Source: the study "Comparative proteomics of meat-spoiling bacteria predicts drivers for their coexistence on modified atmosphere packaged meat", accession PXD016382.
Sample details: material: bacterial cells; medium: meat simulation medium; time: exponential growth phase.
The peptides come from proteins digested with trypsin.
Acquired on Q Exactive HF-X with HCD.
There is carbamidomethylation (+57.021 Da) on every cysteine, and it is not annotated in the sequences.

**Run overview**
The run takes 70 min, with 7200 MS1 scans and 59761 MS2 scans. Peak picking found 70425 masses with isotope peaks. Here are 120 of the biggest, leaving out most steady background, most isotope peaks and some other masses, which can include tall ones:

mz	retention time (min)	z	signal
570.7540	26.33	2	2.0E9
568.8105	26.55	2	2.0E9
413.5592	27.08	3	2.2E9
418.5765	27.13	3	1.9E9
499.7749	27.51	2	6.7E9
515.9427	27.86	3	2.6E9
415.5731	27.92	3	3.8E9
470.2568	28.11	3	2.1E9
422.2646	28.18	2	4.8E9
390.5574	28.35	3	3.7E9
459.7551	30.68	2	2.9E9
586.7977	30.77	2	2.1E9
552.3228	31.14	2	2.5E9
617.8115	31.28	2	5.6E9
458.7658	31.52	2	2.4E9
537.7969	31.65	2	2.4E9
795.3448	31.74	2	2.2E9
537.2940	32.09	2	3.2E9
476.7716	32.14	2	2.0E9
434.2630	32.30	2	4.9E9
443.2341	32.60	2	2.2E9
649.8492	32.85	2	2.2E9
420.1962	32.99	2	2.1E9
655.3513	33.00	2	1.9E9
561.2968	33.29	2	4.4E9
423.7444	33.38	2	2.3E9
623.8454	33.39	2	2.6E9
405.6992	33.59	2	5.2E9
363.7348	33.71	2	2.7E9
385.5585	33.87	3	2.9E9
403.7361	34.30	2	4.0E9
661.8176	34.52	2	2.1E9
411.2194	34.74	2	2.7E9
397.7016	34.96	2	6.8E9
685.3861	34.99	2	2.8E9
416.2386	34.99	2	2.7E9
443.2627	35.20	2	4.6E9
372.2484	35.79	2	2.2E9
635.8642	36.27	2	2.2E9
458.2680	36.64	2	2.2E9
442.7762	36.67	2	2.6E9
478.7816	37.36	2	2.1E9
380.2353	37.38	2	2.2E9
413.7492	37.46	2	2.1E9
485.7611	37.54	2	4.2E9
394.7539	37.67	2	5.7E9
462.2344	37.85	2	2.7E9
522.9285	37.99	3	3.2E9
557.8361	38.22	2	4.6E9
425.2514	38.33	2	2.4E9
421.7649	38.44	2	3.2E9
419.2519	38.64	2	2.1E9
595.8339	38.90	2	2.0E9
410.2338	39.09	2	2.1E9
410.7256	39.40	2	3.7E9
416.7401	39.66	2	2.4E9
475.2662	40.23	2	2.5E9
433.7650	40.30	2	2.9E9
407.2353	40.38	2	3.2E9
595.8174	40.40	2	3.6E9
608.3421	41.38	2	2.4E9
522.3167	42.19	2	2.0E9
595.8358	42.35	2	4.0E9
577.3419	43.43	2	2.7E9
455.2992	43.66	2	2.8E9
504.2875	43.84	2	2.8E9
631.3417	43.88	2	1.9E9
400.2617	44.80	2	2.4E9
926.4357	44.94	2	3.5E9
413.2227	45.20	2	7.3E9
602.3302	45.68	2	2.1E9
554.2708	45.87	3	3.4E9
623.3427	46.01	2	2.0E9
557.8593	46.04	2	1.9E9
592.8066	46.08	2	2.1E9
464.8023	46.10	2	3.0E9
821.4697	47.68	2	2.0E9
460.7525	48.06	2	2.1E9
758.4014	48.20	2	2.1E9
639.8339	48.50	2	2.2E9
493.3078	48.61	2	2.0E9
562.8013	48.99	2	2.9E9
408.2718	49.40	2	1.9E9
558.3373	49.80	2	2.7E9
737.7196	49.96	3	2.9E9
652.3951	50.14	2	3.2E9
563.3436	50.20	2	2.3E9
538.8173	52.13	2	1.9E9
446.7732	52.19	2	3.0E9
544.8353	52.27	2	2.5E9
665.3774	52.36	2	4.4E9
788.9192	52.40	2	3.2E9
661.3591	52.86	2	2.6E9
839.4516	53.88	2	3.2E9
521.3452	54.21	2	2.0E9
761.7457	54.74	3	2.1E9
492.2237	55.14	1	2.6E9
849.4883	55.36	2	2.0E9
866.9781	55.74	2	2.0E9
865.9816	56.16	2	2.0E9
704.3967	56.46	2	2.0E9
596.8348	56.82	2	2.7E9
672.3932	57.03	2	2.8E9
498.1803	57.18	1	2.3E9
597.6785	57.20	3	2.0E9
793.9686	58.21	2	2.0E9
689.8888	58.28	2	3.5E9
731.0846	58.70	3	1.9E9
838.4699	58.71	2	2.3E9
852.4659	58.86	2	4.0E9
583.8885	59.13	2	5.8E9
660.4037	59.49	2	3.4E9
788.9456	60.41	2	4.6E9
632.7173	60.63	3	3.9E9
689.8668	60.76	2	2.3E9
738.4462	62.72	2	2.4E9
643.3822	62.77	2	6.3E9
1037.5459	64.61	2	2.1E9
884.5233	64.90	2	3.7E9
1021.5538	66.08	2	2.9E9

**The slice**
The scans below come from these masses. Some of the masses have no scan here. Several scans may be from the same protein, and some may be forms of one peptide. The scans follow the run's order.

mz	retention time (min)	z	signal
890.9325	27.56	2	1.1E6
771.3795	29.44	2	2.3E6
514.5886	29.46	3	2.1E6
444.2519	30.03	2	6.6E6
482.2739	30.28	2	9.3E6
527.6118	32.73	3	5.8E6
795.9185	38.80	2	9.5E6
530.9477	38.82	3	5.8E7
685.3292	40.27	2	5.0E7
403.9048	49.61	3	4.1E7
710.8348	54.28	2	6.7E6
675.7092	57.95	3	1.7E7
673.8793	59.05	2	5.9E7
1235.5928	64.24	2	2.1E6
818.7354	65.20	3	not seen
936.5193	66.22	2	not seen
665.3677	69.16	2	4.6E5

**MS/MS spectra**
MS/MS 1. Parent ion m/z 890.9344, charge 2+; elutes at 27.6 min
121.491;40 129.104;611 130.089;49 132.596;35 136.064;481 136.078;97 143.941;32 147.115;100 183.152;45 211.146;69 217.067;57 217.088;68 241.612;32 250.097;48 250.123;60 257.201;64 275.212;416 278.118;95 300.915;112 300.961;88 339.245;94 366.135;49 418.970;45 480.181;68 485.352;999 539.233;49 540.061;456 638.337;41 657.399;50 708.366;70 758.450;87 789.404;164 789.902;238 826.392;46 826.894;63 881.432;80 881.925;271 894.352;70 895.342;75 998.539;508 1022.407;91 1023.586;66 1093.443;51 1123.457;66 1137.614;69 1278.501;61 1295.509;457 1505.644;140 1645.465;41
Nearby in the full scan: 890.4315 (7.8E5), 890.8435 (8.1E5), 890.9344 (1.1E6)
Explained peaks: 147.115 is y1 | 275.212 is y2 | 485.352 is y4 | 657.399 is y6 | 758.450 is y7 | 1023.586 is y9 | 1137.614 is y10 | 789.404 is y13^2 | 366.135 is b3 | 480.181 is b4 | 894.352 is b7 | 1022.407 is b8 | 1123.457 is b9 | 1295.509 is b11 | 1505.644 is b13 | 129.104 is y1-18 | 130.089 is y1-17 | 257.201 is y2-18 | 1278.501 is b11-17 | 881.432 is p-18^2 | 881.925 is p-17^2 | 183.152 is int. PI-28 | 211.146 is int. PI | 250.123 is int. YN-28 | 278.118 is int. YN | 339.245 is int. PIK | 136.078 is imm Y | 789.902 is y13^2 iso1
Peptide matches:
  SDYNYNHQTGDPIKK isolated at M+1 - 0.99
From: Lipoteichoic acid synthase (ltaSB, A0A1D2LX46)

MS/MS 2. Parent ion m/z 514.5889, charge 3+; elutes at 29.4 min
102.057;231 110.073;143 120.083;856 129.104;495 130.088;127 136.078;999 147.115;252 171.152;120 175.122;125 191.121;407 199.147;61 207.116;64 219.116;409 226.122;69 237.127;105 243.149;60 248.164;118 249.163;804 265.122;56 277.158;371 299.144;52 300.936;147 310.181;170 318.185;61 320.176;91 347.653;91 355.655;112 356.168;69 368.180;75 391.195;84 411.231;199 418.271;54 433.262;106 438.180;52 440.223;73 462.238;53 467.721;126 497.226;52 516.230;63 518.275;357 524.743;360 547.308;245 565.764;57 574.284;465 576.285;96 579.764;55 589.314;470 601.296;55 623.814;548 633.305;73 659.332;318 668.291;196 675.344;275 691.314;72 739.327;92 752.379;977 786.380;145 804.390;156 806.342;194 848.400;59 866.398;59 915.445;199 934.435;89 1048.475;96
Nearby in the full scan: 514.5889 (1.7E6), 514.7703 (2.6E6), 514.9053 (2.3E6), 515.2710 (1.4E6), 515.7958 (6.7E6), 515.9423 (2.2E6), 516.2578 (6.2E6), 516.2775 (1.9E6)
Explained peaks: 147.115 is y1 | 248.164 is y2 | 418.271 is y4 | 866.398 is y8 | 320.176 is b2 | 433.262 is b3 | 547.308 is b4 | 848.400 is b7 | 129.104 is y1-18 | 130.088 is y1-17 | 102.057 is imm E | 136.078 is imm Y
Peptide matches:
  RYLNEGDM(ox)EAVTK - 0.99
From: Riboflavin biosynthesis protein (CNY62_12475, A0A1D2KQZ9)
Likely co-fragmented peptide: VMHENGAETYTYK, charge 3, m/z 514.91; its peaks: 310.181 is y2 | 368.180 is b3 | 411.231 is y3 | 497.226 is b4 | 668.291 is b6 | 675.344 is y5 | 739.327 is b7 | 804.390 is y6

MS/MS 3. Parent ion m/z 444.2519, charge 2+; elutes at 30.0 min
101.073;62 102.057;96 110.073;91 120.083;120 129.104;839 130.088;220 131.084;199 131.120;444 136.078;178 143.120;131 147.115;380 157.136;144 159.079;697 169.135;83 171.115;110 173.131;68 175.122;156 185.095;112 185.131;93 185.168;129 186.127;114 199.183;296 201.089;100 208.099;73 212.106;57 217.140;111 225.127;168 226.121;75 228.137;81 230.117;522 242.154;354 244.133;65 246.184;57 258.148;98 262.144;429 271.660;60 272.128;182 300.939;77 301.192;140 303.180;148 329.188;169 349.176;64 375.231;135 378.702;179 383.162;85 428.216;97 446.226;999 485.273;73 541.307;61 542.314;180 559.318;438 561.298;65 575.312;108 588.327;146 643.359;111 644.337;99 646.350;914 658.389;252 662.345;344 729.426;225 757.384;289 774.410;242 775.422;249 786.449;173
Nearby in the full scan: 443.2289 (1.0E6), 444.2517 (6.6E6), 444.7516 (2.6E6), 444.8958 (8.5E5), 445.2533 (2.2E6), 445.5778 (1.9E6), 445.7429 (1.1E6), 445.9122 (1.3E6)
Explained peaks: 147.115 is y1 | 262.144 is y2 | 349.176 is y3 | 446.226 is y4 | 559.318 is y5 | 658.389 is y6 | 729.426 is y7 | 786.449 is y8 | 159.079 is b2 | 230.117 is b3 | 329.188 is b4 | 129.104 is y1-18 | 130.088 is y1-17 | 244.133 is y2-18 | 428.216 is y4-18 | 541.307 is y5-18 | 212.106 is b3-18 | 131.084 is a2 | 301.192 is a4 | 228.137 is int. GAV
Peptide matches:
  TGAVIPSDK - 0.99
From: Lipoteichoic acid synthase (ltaSB, A0A1D2LX46)

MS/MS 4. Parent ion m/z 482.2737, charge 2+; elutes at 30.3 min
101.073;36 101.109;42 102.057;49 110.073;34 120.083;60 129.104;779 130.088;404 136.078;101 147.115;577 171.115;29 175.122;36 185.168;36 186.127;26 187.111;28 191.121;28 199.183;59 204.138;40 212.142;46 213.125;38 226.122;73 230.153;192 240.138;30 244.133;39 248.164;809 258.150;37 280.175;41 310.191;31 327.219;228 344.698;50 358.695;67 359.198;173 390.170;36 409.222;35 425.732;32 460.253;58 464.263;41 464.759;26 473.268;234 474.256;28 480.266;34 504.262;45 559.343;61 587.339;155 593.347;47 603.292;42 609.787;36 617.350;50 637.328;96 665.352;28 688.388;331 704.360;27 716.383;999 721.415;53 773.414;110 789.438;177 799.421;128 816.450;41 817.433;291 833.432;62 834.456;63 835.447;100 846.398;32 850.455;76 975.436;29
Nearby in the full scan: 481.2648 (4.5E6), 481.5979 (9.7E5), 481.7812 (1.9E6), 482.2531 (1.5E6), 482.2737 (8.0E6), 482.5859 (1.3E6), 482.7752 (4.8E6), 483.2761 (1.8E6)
Explained peaks: 147.115 is y1 | 248.164 is y2 | 637.328 is y5 | 850.455 is y7 | 425.732 is y7^2 | 171.115 is b2 | 327.219 is b3 | 587.339 is b5 | 716.383 is b6 | 358.695 is b6^2 | 817.433 is b7 | 409.222 is b7^2 | 129.104 is y1-18 | 130.088 is y1-17 | 230.153 is y2-18 | 359.198 is y3-18 | 833.432 is y7-17 | 310.191 is b3-17 | 799.421 is b7-18 | 559.343 is a5 | 688.388 is a6 | 789.438 is a7 | 473.268 is p-18^2 | 390.170 is int. PYE | 474.256 is int. GRPY | 101.109 is imm K | 102.057 is imm E | 136.078 is imm Y
Peptide matches:
  LGRPYETK - 0.99
From: Riboflavin biosynthesis protein (CNY62_12475, A0A1D2KQZ9)

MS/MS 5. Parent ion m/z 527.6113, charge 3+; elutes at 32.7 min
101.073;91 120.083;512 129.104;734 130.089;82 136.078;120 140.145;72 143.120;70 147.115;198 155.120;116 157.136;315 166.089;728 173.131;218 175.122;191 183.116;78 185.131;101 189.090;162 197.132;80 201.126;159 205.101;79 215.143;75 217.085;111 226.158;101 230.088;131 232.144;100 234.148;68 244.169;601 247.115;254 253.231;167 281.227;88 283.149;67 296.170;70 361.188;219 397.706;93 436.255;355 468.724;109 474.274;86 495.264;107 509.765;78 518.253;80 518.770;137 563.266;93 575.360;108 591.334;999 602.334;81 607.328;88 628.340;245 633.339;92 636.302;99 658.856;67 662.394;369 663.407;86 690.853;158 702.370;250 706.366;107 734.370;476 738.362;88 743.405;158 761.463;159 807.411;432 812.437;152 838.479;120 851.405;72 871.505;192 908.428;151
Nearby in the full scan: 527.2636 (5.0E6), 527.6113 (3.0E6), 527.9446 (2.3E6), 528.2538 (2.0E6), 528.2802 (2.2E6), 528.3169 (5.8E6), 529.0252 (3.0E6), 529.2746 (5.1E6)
Explained peaks: 175.122 is y1 | 575.360 is y5 | 662.394 is y6 | 761.463 is y7 | 633.339 is y11^2 | 690.853 is y12^2 | 734.370 is y13^2 | 201.126 is b2 | 658.856 is y12-64^2 | 702.370 is y13-64^2 | 183.116 is b2-18 | 173.131 is a2
Peptide matches:
  LSDM(ox)NDKVSSTVIR - 0.99
From: Riboflavin biosynthesis protein (CNY62_12475, A0A1D2KQZ9)

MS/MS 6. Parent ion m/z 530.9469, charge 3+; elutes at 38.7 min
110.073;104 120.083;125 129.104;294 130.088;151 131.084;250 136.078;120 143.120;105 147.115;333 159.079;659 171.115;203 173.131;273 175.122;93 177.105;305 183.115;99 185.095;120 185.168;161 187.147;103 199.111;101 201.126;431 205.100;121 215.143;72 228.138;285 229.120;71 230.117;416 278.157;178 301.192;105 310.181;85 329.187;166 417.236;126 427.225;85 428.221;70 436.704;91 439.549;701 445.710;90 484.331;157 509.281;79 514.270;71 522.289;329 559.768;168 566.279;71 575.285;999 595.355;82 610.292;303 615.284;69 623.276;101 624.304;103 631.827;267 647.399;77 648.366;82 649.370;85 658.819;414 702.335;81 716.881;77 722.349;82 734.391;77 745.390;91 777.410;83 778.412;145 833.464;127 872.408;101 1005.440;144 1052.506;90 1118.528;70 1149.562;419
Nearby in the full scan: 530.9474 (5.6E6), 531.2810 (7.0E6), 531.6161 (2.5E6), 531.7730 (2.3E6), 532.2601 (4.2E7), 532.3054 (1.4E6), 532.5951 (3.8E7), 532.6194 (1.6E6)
Against scan 3, this peptide measures about 703.33 Da heavier. The peaks in common include scan 3's b2, b3, b4 and y1. Moved by the same mass: scan 3's y3 to 1052.506 (y9 here), y4 to 1149.562 (y10 here).
Explained peaks: 147.115 is y1 | 278.157 is y2 | 623.276 is y5 | 722.349 is y6 | 1052.506 is y9 | 1149.562 is y10 | 575.285 is y10^2 | 631.827 is y11^2 | 716.881 is y13^2 | 745.390 is y14^2 | 159.079 is b2 | 230.117 is b3 | 329.187 is b4 | 129.104 is y1-18 | 130.088 is y1-17 | 566.279 is y10-18^2 | 131.084 is a2 | 301.192 is a4 | 228.138 is int. GAV | 428.221 is int. PSDK
Peptide matches:
  TGAVIPSDKVTDEMK - 0.99
From: Lipoteichoic acid synthase (ltaSB, A0A1D2LX46)

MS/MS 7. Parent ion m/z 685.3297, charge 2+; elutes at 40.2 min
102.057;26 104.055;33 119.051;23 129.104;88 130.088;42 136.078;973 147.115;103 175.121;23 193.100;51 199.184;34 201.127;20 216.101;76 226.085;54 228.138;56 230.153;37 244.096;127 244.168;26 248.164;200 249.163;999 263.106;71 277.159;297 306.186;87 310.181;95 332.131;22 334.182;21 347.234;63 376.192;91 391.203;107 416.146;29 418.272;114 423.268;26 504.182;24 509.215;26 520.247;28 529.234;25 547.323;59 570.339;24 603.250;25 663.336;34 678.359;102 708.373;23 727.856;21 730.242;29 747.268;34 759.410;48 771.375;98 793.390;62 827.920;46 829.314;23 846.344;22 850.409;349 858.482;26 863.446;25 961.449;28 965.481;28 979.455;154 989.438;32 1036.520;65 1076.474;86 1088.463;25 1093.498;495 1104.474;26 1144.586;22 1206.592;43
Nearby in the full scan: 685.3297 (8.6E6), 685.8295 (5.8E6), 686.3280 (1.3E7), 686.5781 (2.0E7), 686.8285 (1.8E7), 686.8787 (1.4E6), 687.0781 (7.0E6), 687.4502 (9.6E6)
Against scan 2, the neutral mass is about 172.10 Da lighter. Shared peaks include scan 2's y1, y2 and y4.
Explained peaks: 147.115 is y1 | 248.164 is y2 | 347.234 is y3 | 418.272 is y4 | 678.359 is y6 | 793.390 is y7 | 850.409 is y8 | 979.455 is y9 | 1093.498 is y10 | 1206.592 is y11 | 277.159 is b2 | 391.203 is b3 | 520.247 is b4 | 129.104 is y1-18 | 130.088 is y1-17 | 230.153 is y2-18 | 961.449 is y9-18 | 1076.474 is y10-17 | 1104.474 is b10-18 | 249.163 is a2 | 201.127 is int. VT | 216.101 is int. NE-28 | 226.085 is int. NE-18 | 228.138 is int. LN | 244.096 is int. NE | 332.131 is int. MEA | 416.146 is int. NEGD | 102.057 is imm E | 104.055 is imm M | 136.078 is imm Y
Peptide matches:
  YLNEGDMEAVTK - 0.99
From: Riboflavin biosynthesis protein (CNY62_12475, A0A1D2KQZ9)

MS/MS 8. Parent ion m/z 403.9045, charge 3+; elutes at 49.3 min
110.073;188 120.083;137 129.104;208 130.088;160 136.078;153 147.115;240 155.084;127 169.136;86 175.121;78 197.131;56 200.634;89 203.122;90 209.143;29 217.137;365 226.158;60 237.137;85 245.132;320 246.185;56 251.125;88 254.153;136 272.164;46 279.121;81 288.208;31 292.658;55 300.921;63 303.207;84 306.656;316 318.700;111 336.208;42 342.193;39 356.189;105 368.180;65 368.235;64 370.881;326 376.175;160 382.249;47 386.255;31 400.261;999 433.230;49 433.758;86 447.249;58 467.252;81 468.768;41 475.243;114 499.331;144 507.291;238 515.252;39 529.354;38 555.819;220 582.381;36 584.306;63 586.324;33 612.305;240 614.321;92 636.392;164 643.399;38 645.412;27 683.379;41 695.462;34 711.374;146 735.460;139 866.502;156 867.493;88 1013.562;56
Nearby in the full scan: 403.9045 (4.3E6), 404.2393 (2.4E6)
Explained peaks: 147.115 is y1 | 246.185 is y2 | 303.207 is y3 | 400.261 is y4 | 200.634 is y4^2 | 499.331 is y5 | 636.392 is y6 | 318.700 is y6^2 | 735.460 is y7 | 368.235 is y7^2 | 866.502 is y8 | 433.758 is y8^2 | 507.291 is y9^2 | 555.819 is y10^2 | 370.881 is y10^3 | 197.131 is b2 | 475.243 is b4 | 711.374 is b6 | 356.189 is b6^2 | 129.104 is y1-18 | 130.088 is y1-17 | 382.249 is y4-18 | 169.136 is a2 | 447.249 is a4 | 683.379 is a6 | 155.084 is int. PG | 209.143 is int. VH-28 | 217.137 is int. PF-28 | 237.137 is int. VH | 245.132 is int. PF | 251.125 is int. FM-28 | 254.153 is int. VPG | 279.121 is int. FM | 336.208 is int. VHV | 368.180 is int. MVH | 376.175 is int. PFM | 467.252 is int. MVHV | 515.252 is int. FMVH | 612.305 is int. PFMVH | 110.073 is imm H | 120.083 is imm F
Peptide matches:
  VPFMVHVPGVK - 0.99
From: Lipoteichoic acid synthase (ltaSB, A0A1D2LX46)

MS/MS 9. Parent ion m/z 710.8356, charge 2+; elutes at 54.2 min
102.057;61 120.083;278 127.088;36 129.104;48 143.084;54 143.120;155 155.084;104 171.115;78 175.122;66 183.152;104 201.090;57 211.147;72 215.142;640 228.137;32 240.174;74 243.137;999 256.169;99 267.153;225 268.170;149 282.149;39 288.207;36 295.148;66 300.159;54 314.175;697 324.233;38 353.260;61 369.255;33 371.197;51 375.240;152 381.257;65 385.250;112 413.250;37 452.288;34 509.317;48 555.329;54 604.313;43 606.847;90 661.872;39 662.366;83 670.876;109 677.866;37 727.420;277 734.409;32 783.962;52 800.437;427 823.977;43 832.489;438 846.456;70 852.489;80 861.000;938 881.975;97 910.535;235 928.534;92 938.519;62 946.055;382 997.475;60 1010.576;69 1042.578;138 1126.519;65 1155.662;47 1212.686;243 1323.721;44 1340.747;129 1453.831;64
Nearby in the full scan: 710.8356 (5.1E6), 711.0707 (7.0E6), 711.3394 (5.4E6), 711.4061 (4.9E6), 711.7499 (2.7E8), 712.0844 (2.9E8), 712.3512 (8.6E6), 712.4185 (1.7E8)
Explained peaks: 997.475 is y8 | 1126.519 is y9 | 295.148 is b2 | 267.153 is a2 | 120.083 is imm F
Peptide matches:
  FFEGEWYDSIK - 0.60
From: N-acetyltransferase (CNY62_11580, A0A1D2KW54), if the peptide is right

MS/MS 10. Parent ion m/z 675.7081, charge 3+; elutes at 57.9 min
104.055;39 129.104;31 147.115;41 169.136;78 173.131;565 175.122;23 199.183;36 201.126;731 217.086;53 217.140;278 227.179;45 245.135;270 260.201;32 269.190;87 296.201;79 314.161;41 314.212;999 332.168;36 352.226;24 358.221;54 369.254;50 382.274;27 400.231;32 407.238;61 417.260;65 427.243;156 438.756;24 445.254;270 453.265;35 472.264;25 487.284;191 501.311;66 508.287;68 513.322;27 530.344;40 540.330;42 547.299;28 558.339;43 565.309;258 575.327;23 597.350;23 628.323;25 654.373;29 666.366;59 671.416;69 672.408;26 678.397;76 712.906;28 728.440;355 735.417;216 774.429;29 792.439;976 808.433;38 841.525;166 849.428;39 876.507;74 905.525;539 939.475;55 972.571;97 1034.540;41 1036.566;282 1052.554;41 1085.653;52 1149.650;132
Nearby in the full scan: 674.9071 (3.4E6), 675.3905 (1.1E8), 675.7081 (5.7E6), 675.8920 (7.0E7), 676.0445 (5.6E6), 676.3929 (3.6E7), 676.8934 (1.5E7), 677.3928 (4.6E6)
Explained peaks: 175.122 is y1 | 666.366 is y6 | 876.507 is y8 | 438.756 is y8^2 | 487.284 is y9^2 | 227.179 is b2 | 808.433 is b7 | 939.475 is b8 | 1052.554 is b9 | 1034.540 is b9-18 | 199.183 is a2 | 104.055 is imm M
Peptide matches:
  ILTDHDLMLPPIGVYATR - 0.85
From: Riboflavin biosynthesis protein (CNY62_12475, A0A1D2KQZ9)

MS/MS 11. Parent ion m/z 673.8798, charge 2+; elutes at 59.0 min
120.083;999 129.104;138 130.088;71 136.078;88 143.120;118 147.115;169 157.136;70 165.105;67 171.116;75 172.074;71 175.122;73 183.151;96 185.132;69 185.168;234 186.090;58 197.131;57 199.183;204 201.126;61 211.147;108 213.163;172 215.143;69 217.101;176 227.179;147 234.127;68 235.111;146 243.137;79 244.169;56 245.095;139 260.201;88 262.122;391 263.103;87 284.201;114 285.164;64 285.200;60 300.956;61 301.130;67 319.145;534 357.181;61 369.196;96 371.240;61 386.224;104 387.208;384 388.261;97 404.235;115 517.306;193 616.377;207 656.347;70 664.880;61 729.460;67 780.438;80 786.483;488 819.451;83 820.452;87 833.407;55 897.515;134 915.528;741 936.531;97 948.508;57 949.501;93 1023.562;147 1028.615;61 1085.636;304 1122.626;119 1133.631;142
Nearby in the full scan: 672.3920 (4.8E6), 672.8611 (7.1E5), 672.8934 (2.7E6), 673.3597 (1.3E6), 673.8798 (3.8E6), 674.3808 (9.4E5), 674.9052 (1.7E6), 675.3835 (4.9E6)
Explained peaks: 147.115 is y1 | 260.201 is y2 | 388.261 is y3 | 517.306 is y4 | 616.377 is y5 | 729.460 is y6 | 786.483 is y7 | 915.528 is y8 | 1028.615 is y9 | 1085.636 is y10 | 262.122 is b2 | 319.145 is b3 | 129.104 is y1-18 | 130.088 is y1-17 | 897.515 is y8-18 | 245.095 is b2-17 | 301.130 is b3-18 | 234.127 is a2 | 664.880 is p-18^2 | 143.120 is int. GI-28 | 171.116 is int. GI | 172.074 is int. NG | 185.168 is int. LV-28 | 213.163 is int. LV | 215.143 is int. IE-28 | 243.137 is int. IE | 357.181 is int. VEQ | 120.083 is imm F
Peptide matches:
  FNGIEGLVEQLK - 0.99
From: Riboflavin biosynthesis protein (CNY62_12475, A0A1D2KQZ9)

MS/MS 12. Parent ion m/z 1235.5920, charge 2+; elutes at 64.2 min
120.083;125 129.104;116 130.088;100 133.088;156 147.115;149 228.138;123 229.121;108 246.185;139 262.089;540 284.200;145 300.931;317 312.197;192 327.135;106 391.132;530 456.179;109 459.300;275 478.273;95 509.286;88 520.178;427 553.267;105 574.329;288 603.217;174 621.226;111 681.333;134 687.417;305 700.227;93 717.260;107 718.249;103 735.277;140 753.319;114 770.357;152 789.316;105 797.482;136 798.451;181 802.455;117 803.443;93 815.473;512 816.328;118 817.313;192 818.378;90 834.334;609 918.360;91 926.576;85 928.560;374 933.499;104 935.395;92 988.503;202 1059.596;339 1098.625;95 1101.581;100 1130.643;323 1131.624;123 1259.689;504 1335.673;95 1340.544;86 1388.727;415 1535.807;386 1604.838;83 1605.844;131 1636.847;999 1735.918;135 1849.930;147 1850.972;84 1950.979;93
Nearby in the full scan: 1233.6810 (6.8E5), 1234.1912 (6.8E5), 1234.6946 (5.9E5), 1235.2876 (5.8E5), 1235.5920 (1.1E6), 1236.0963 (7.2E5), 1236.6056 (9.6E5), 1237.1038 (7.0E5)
Explained peaks: 147.115 is y1 | 246.185 is y2 | 459.300 is y4 | 574.329 is y5 | 687.417 is y6 | 815.473 is y7 | 928.560 is y8 | 1059.596 is y9 | 1130.643 is y10 | 1259.689 is y11 | 1388.727 is y12 | 1535.807 is y13 | 1636.847 is y14 | 1735.918 is y15 | 262.089 is b2 | 391.132 is b3 | 520.178 is b4 | 621.226 is b5 | 735.277 is b6 | 834.334 is b7 | 935.395 is b8 | 1340.544 is b11 | 129.104 is y1-18 | 130.088 is y1-17 | 798.451 is y7-17 | 327.135 is b3-64 | 456.179 is b4-64 | 603.217 is b5-18 | 717.260 is b6-18 | 718.249 is b6-17 | 816.328 is b7-18 | 817.313 is b7-17 | 918.360 is b8-17 | 229.121 is int. LD | 120.083 is imm F
Peptide matches:
  M(ox)NEETNVTFEEAMIQLDNVVK - 0.99
From: Exodeoxyribonuclease 7 small subunit (xseB, A0A1D2LNW5)

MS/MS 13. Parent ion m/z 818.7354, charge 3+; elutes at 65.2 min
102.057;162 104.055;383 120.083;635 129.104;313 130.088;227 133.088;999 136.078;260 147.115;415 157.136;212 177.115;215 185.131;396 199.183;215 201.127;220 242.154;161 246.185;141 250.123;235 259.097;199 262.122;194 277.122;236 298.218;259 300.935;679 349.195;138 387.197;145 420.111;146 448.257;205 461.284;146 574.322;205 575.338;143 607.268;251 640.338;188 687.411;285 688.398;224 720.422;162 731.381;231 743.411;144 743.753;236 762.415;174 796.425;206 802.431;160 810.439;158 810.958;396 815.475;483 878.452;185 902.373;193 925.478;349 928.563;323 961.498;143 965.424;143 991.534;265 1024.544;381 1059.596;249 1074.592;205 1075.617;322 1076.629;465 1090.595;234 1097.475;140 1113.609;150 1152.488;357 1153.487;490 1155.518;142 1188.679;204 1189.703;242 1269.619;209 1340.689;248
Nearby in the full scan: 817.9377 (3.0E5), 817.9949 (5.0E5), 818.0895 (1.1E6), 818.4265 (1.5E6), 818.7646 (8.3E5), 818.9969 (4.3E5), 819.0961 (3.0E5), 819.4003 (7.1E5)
Against scan 12, the neutral mass is about 15.99 Da lighter. Shared peaks include scan 12's y1, y2, y5, y6, y7, y8 and y9.
Explained peaks: 147.115 is y1 | 246.185 is y2 | 574.322 is y5 | 687.411 is y6 | 815.475 is y7 | 928.563 is y8 | 1059.596 is y9 | 925.478 is y16^2 | 129.104 is y1-18 | 130.088 is y1-17 | 1113.609 is y10-17 | 902.373 is b8-17 | 102.057 is imm E | 104.055 is imm M | 120.083 is imm F
Peptide matches:
  MNEETNVTFEEAMIQLDNVVK - 0.90
From: Exodeoxyribonuclease 7 small subunit (xseB, A0A1D2LNW5)

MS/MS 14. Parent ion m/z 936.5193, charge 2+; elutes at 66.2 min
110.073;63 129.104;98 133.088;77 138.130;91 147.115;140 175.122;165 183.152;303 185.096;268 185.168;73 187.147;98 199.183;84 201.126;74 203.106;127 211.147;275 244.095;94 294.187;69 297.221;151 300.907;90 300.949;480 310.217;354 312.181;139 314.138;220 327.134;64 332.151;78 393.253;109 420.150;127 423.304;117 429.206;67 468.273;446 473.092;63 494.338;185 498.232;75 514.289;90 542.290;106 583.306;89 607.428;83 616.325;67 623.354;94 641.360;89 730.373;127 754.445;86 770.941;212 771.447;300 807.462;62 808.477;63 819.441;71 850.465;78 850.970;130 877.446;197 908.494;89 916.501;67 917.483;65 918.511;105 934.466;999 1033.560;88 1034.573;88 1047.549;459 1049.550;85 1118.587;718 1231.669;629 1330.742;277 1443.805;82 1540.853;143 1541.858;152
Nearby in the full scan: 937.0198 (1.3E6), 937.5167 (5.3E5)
Explained peaks: 175.122 is y1 | 312.181 is y2 | 468.273 is y4 | 583.306 is y5 | 730.373 is y6 | 877.446 is y7 | 934.466 is y8 | 1047.549 is y9 | 1118.587 is y10 | 1231.669 is y11 | 1330.742 is y12 | 770.941 is y14^2 | 203.106 is b2 | 332.151 is b3 | 429.206 is b4 | 542.290 is b5 | 641.360 is b6 | 754.445 is b7 | 185.096 is b2-18 | 314.138 is b3-18 | 623.354 is b6-18 | 807.462 is b8-18 | 183.152 is int. PI-28 | 211.147 is int. PI | 310.217 is int. PIV | 423.304 is int. PIVL | 494.338 is int. PIVLA | 607.428 is int. PIVLAL | 110.073 is imm H | 771.447 is y14^2 iso1
Peptide matches:
  TTEPIVLALGFFDGVHR - 0.99
From: Riboflavin biosynthesis protein (CNY62_12475, A0A1D2KQZ9)

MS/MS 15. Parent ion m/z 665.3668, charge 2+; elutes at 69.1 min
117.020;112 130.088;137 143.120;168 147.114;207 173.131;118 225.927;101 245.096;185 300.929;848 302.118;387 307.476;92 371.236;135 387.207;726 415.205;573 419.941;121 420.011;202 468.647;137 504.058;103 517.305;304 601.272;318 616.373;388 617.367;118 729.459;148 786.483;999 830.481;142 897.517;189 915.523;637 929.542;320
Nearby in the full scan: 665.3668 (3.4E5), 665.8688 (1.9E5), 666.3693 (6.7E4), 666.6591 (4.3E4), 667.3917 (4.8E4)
Compared with scan 11, the neutral mass is about 17.03 Da lighter. The peaks in common include scan 11's y1, y4, y5, y6, y7 and y8. Moved by the same mass: scan 11's b2 to 245.096, b3 to 302.118.
Explained peaks: 147.114 is y1 | 517.305 is y4 | 616.373 is y5 | 729.459 is y6 | 786.483 is y7 | 915.523 is y8 | 245.096 is b2 | 302.118 is b3 | 415.205 is b4 | 601.272 is b6 | 130.088 is y1-17 | 371.236 is y3-17 | 897.517 is y8-18 | 387.207 is a4
Peptide matches:
  FN(-nh3)GIEGLVEQLK - 0.75
From: Riboflavin biosynthesis protein (CNY62_12475, A0A1D2KQZ9), if the peptide is right

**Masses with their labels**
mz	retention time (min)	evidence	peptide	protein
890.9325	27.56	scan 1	SDYNYNHQTGDPIKK isolated at M+1	ltaSB
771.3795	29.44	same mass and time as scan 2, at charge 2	RYLNEGDM(ox)EAVTK	Riboflavin biosynthesis protein (A0A1D2KQZ9)
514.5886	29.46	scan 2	RYLNEGDM(ox)EAVTK	Riboflavin biosynthesis protein (A0A1D2KQZ9)
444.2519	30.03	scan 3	TGAVIPSDK	ltaSB
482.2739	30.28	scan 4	LGRPYETK	Riboflavin biosynthesis protein (A0A1D2KQZ9)
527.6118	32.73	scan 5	LSDM(ox)NDKVSSTVIR	Riboflavin biosynthesis protein (A0A1D2KQZ9)
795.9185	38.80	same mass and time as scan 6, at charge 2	TGAVIPSDKVTDEMK	ltaSB
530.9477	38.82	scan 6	TGAVIPSDKVTDEMK	ltaSB
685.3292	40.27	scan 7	YLNEGDMEAVTK	Riboflavin biosynthesis protein (A0A1D2KQZ9)
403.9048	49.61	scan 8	VPFMVHVPGVK	ltaSB
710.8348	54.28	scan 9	FFEGEWYDSIK (uncertain)	N-acetyltransferase (A0A1D2KW54), if the peptide is right
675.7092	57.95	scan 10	ILTDHDLMLPPIGVYATR	Riboflavin biosynthesis protein (A0A1D2KQZ9)
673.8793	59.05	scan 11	FNGIEGLVEQLK	Riboflavin biosynthesis protein (A0A1D2KQZ9)
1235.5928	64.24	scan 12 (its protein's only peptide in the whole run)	M(ox)NEETNVTFEEAMIQLDNVVK	xseB (rests on one peptide)
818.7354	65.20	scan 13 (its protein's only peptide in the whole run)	MNEETNVTFEEAMIQLDNVVK	xseB (rests on one peptide)
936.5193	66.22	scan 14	TTEPIVLALGFFDGVHR	Riboflavin biosynthesis protein (A0A1D2KQZ9)
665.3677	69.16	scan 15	FN(-nh3)GIEGLVEQLK (uncertain)	Riboflavin biosynthesis protein (A0A1D2KQZ9), if the peptide is right

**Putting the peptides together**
- Scans 1, 3, 6 and 8: 4 peptides of Lipoteichoic acid synthase (ltaSB, A0A1D2LX46). These scans cover residues 509-519, 587-601 and 637-651 of its 657 residues.
- Scans 2, 4, 5, 7, 10, 11 and 14: 7 peptides of Riboflavin biosynthesis protein (CNY62_12475, A0A1D2KQZ9). These scans cover residues 16-32, 158-184, 186-193, 213-230 and 288-299 of its 316 residues. Scan 15 may belong here too.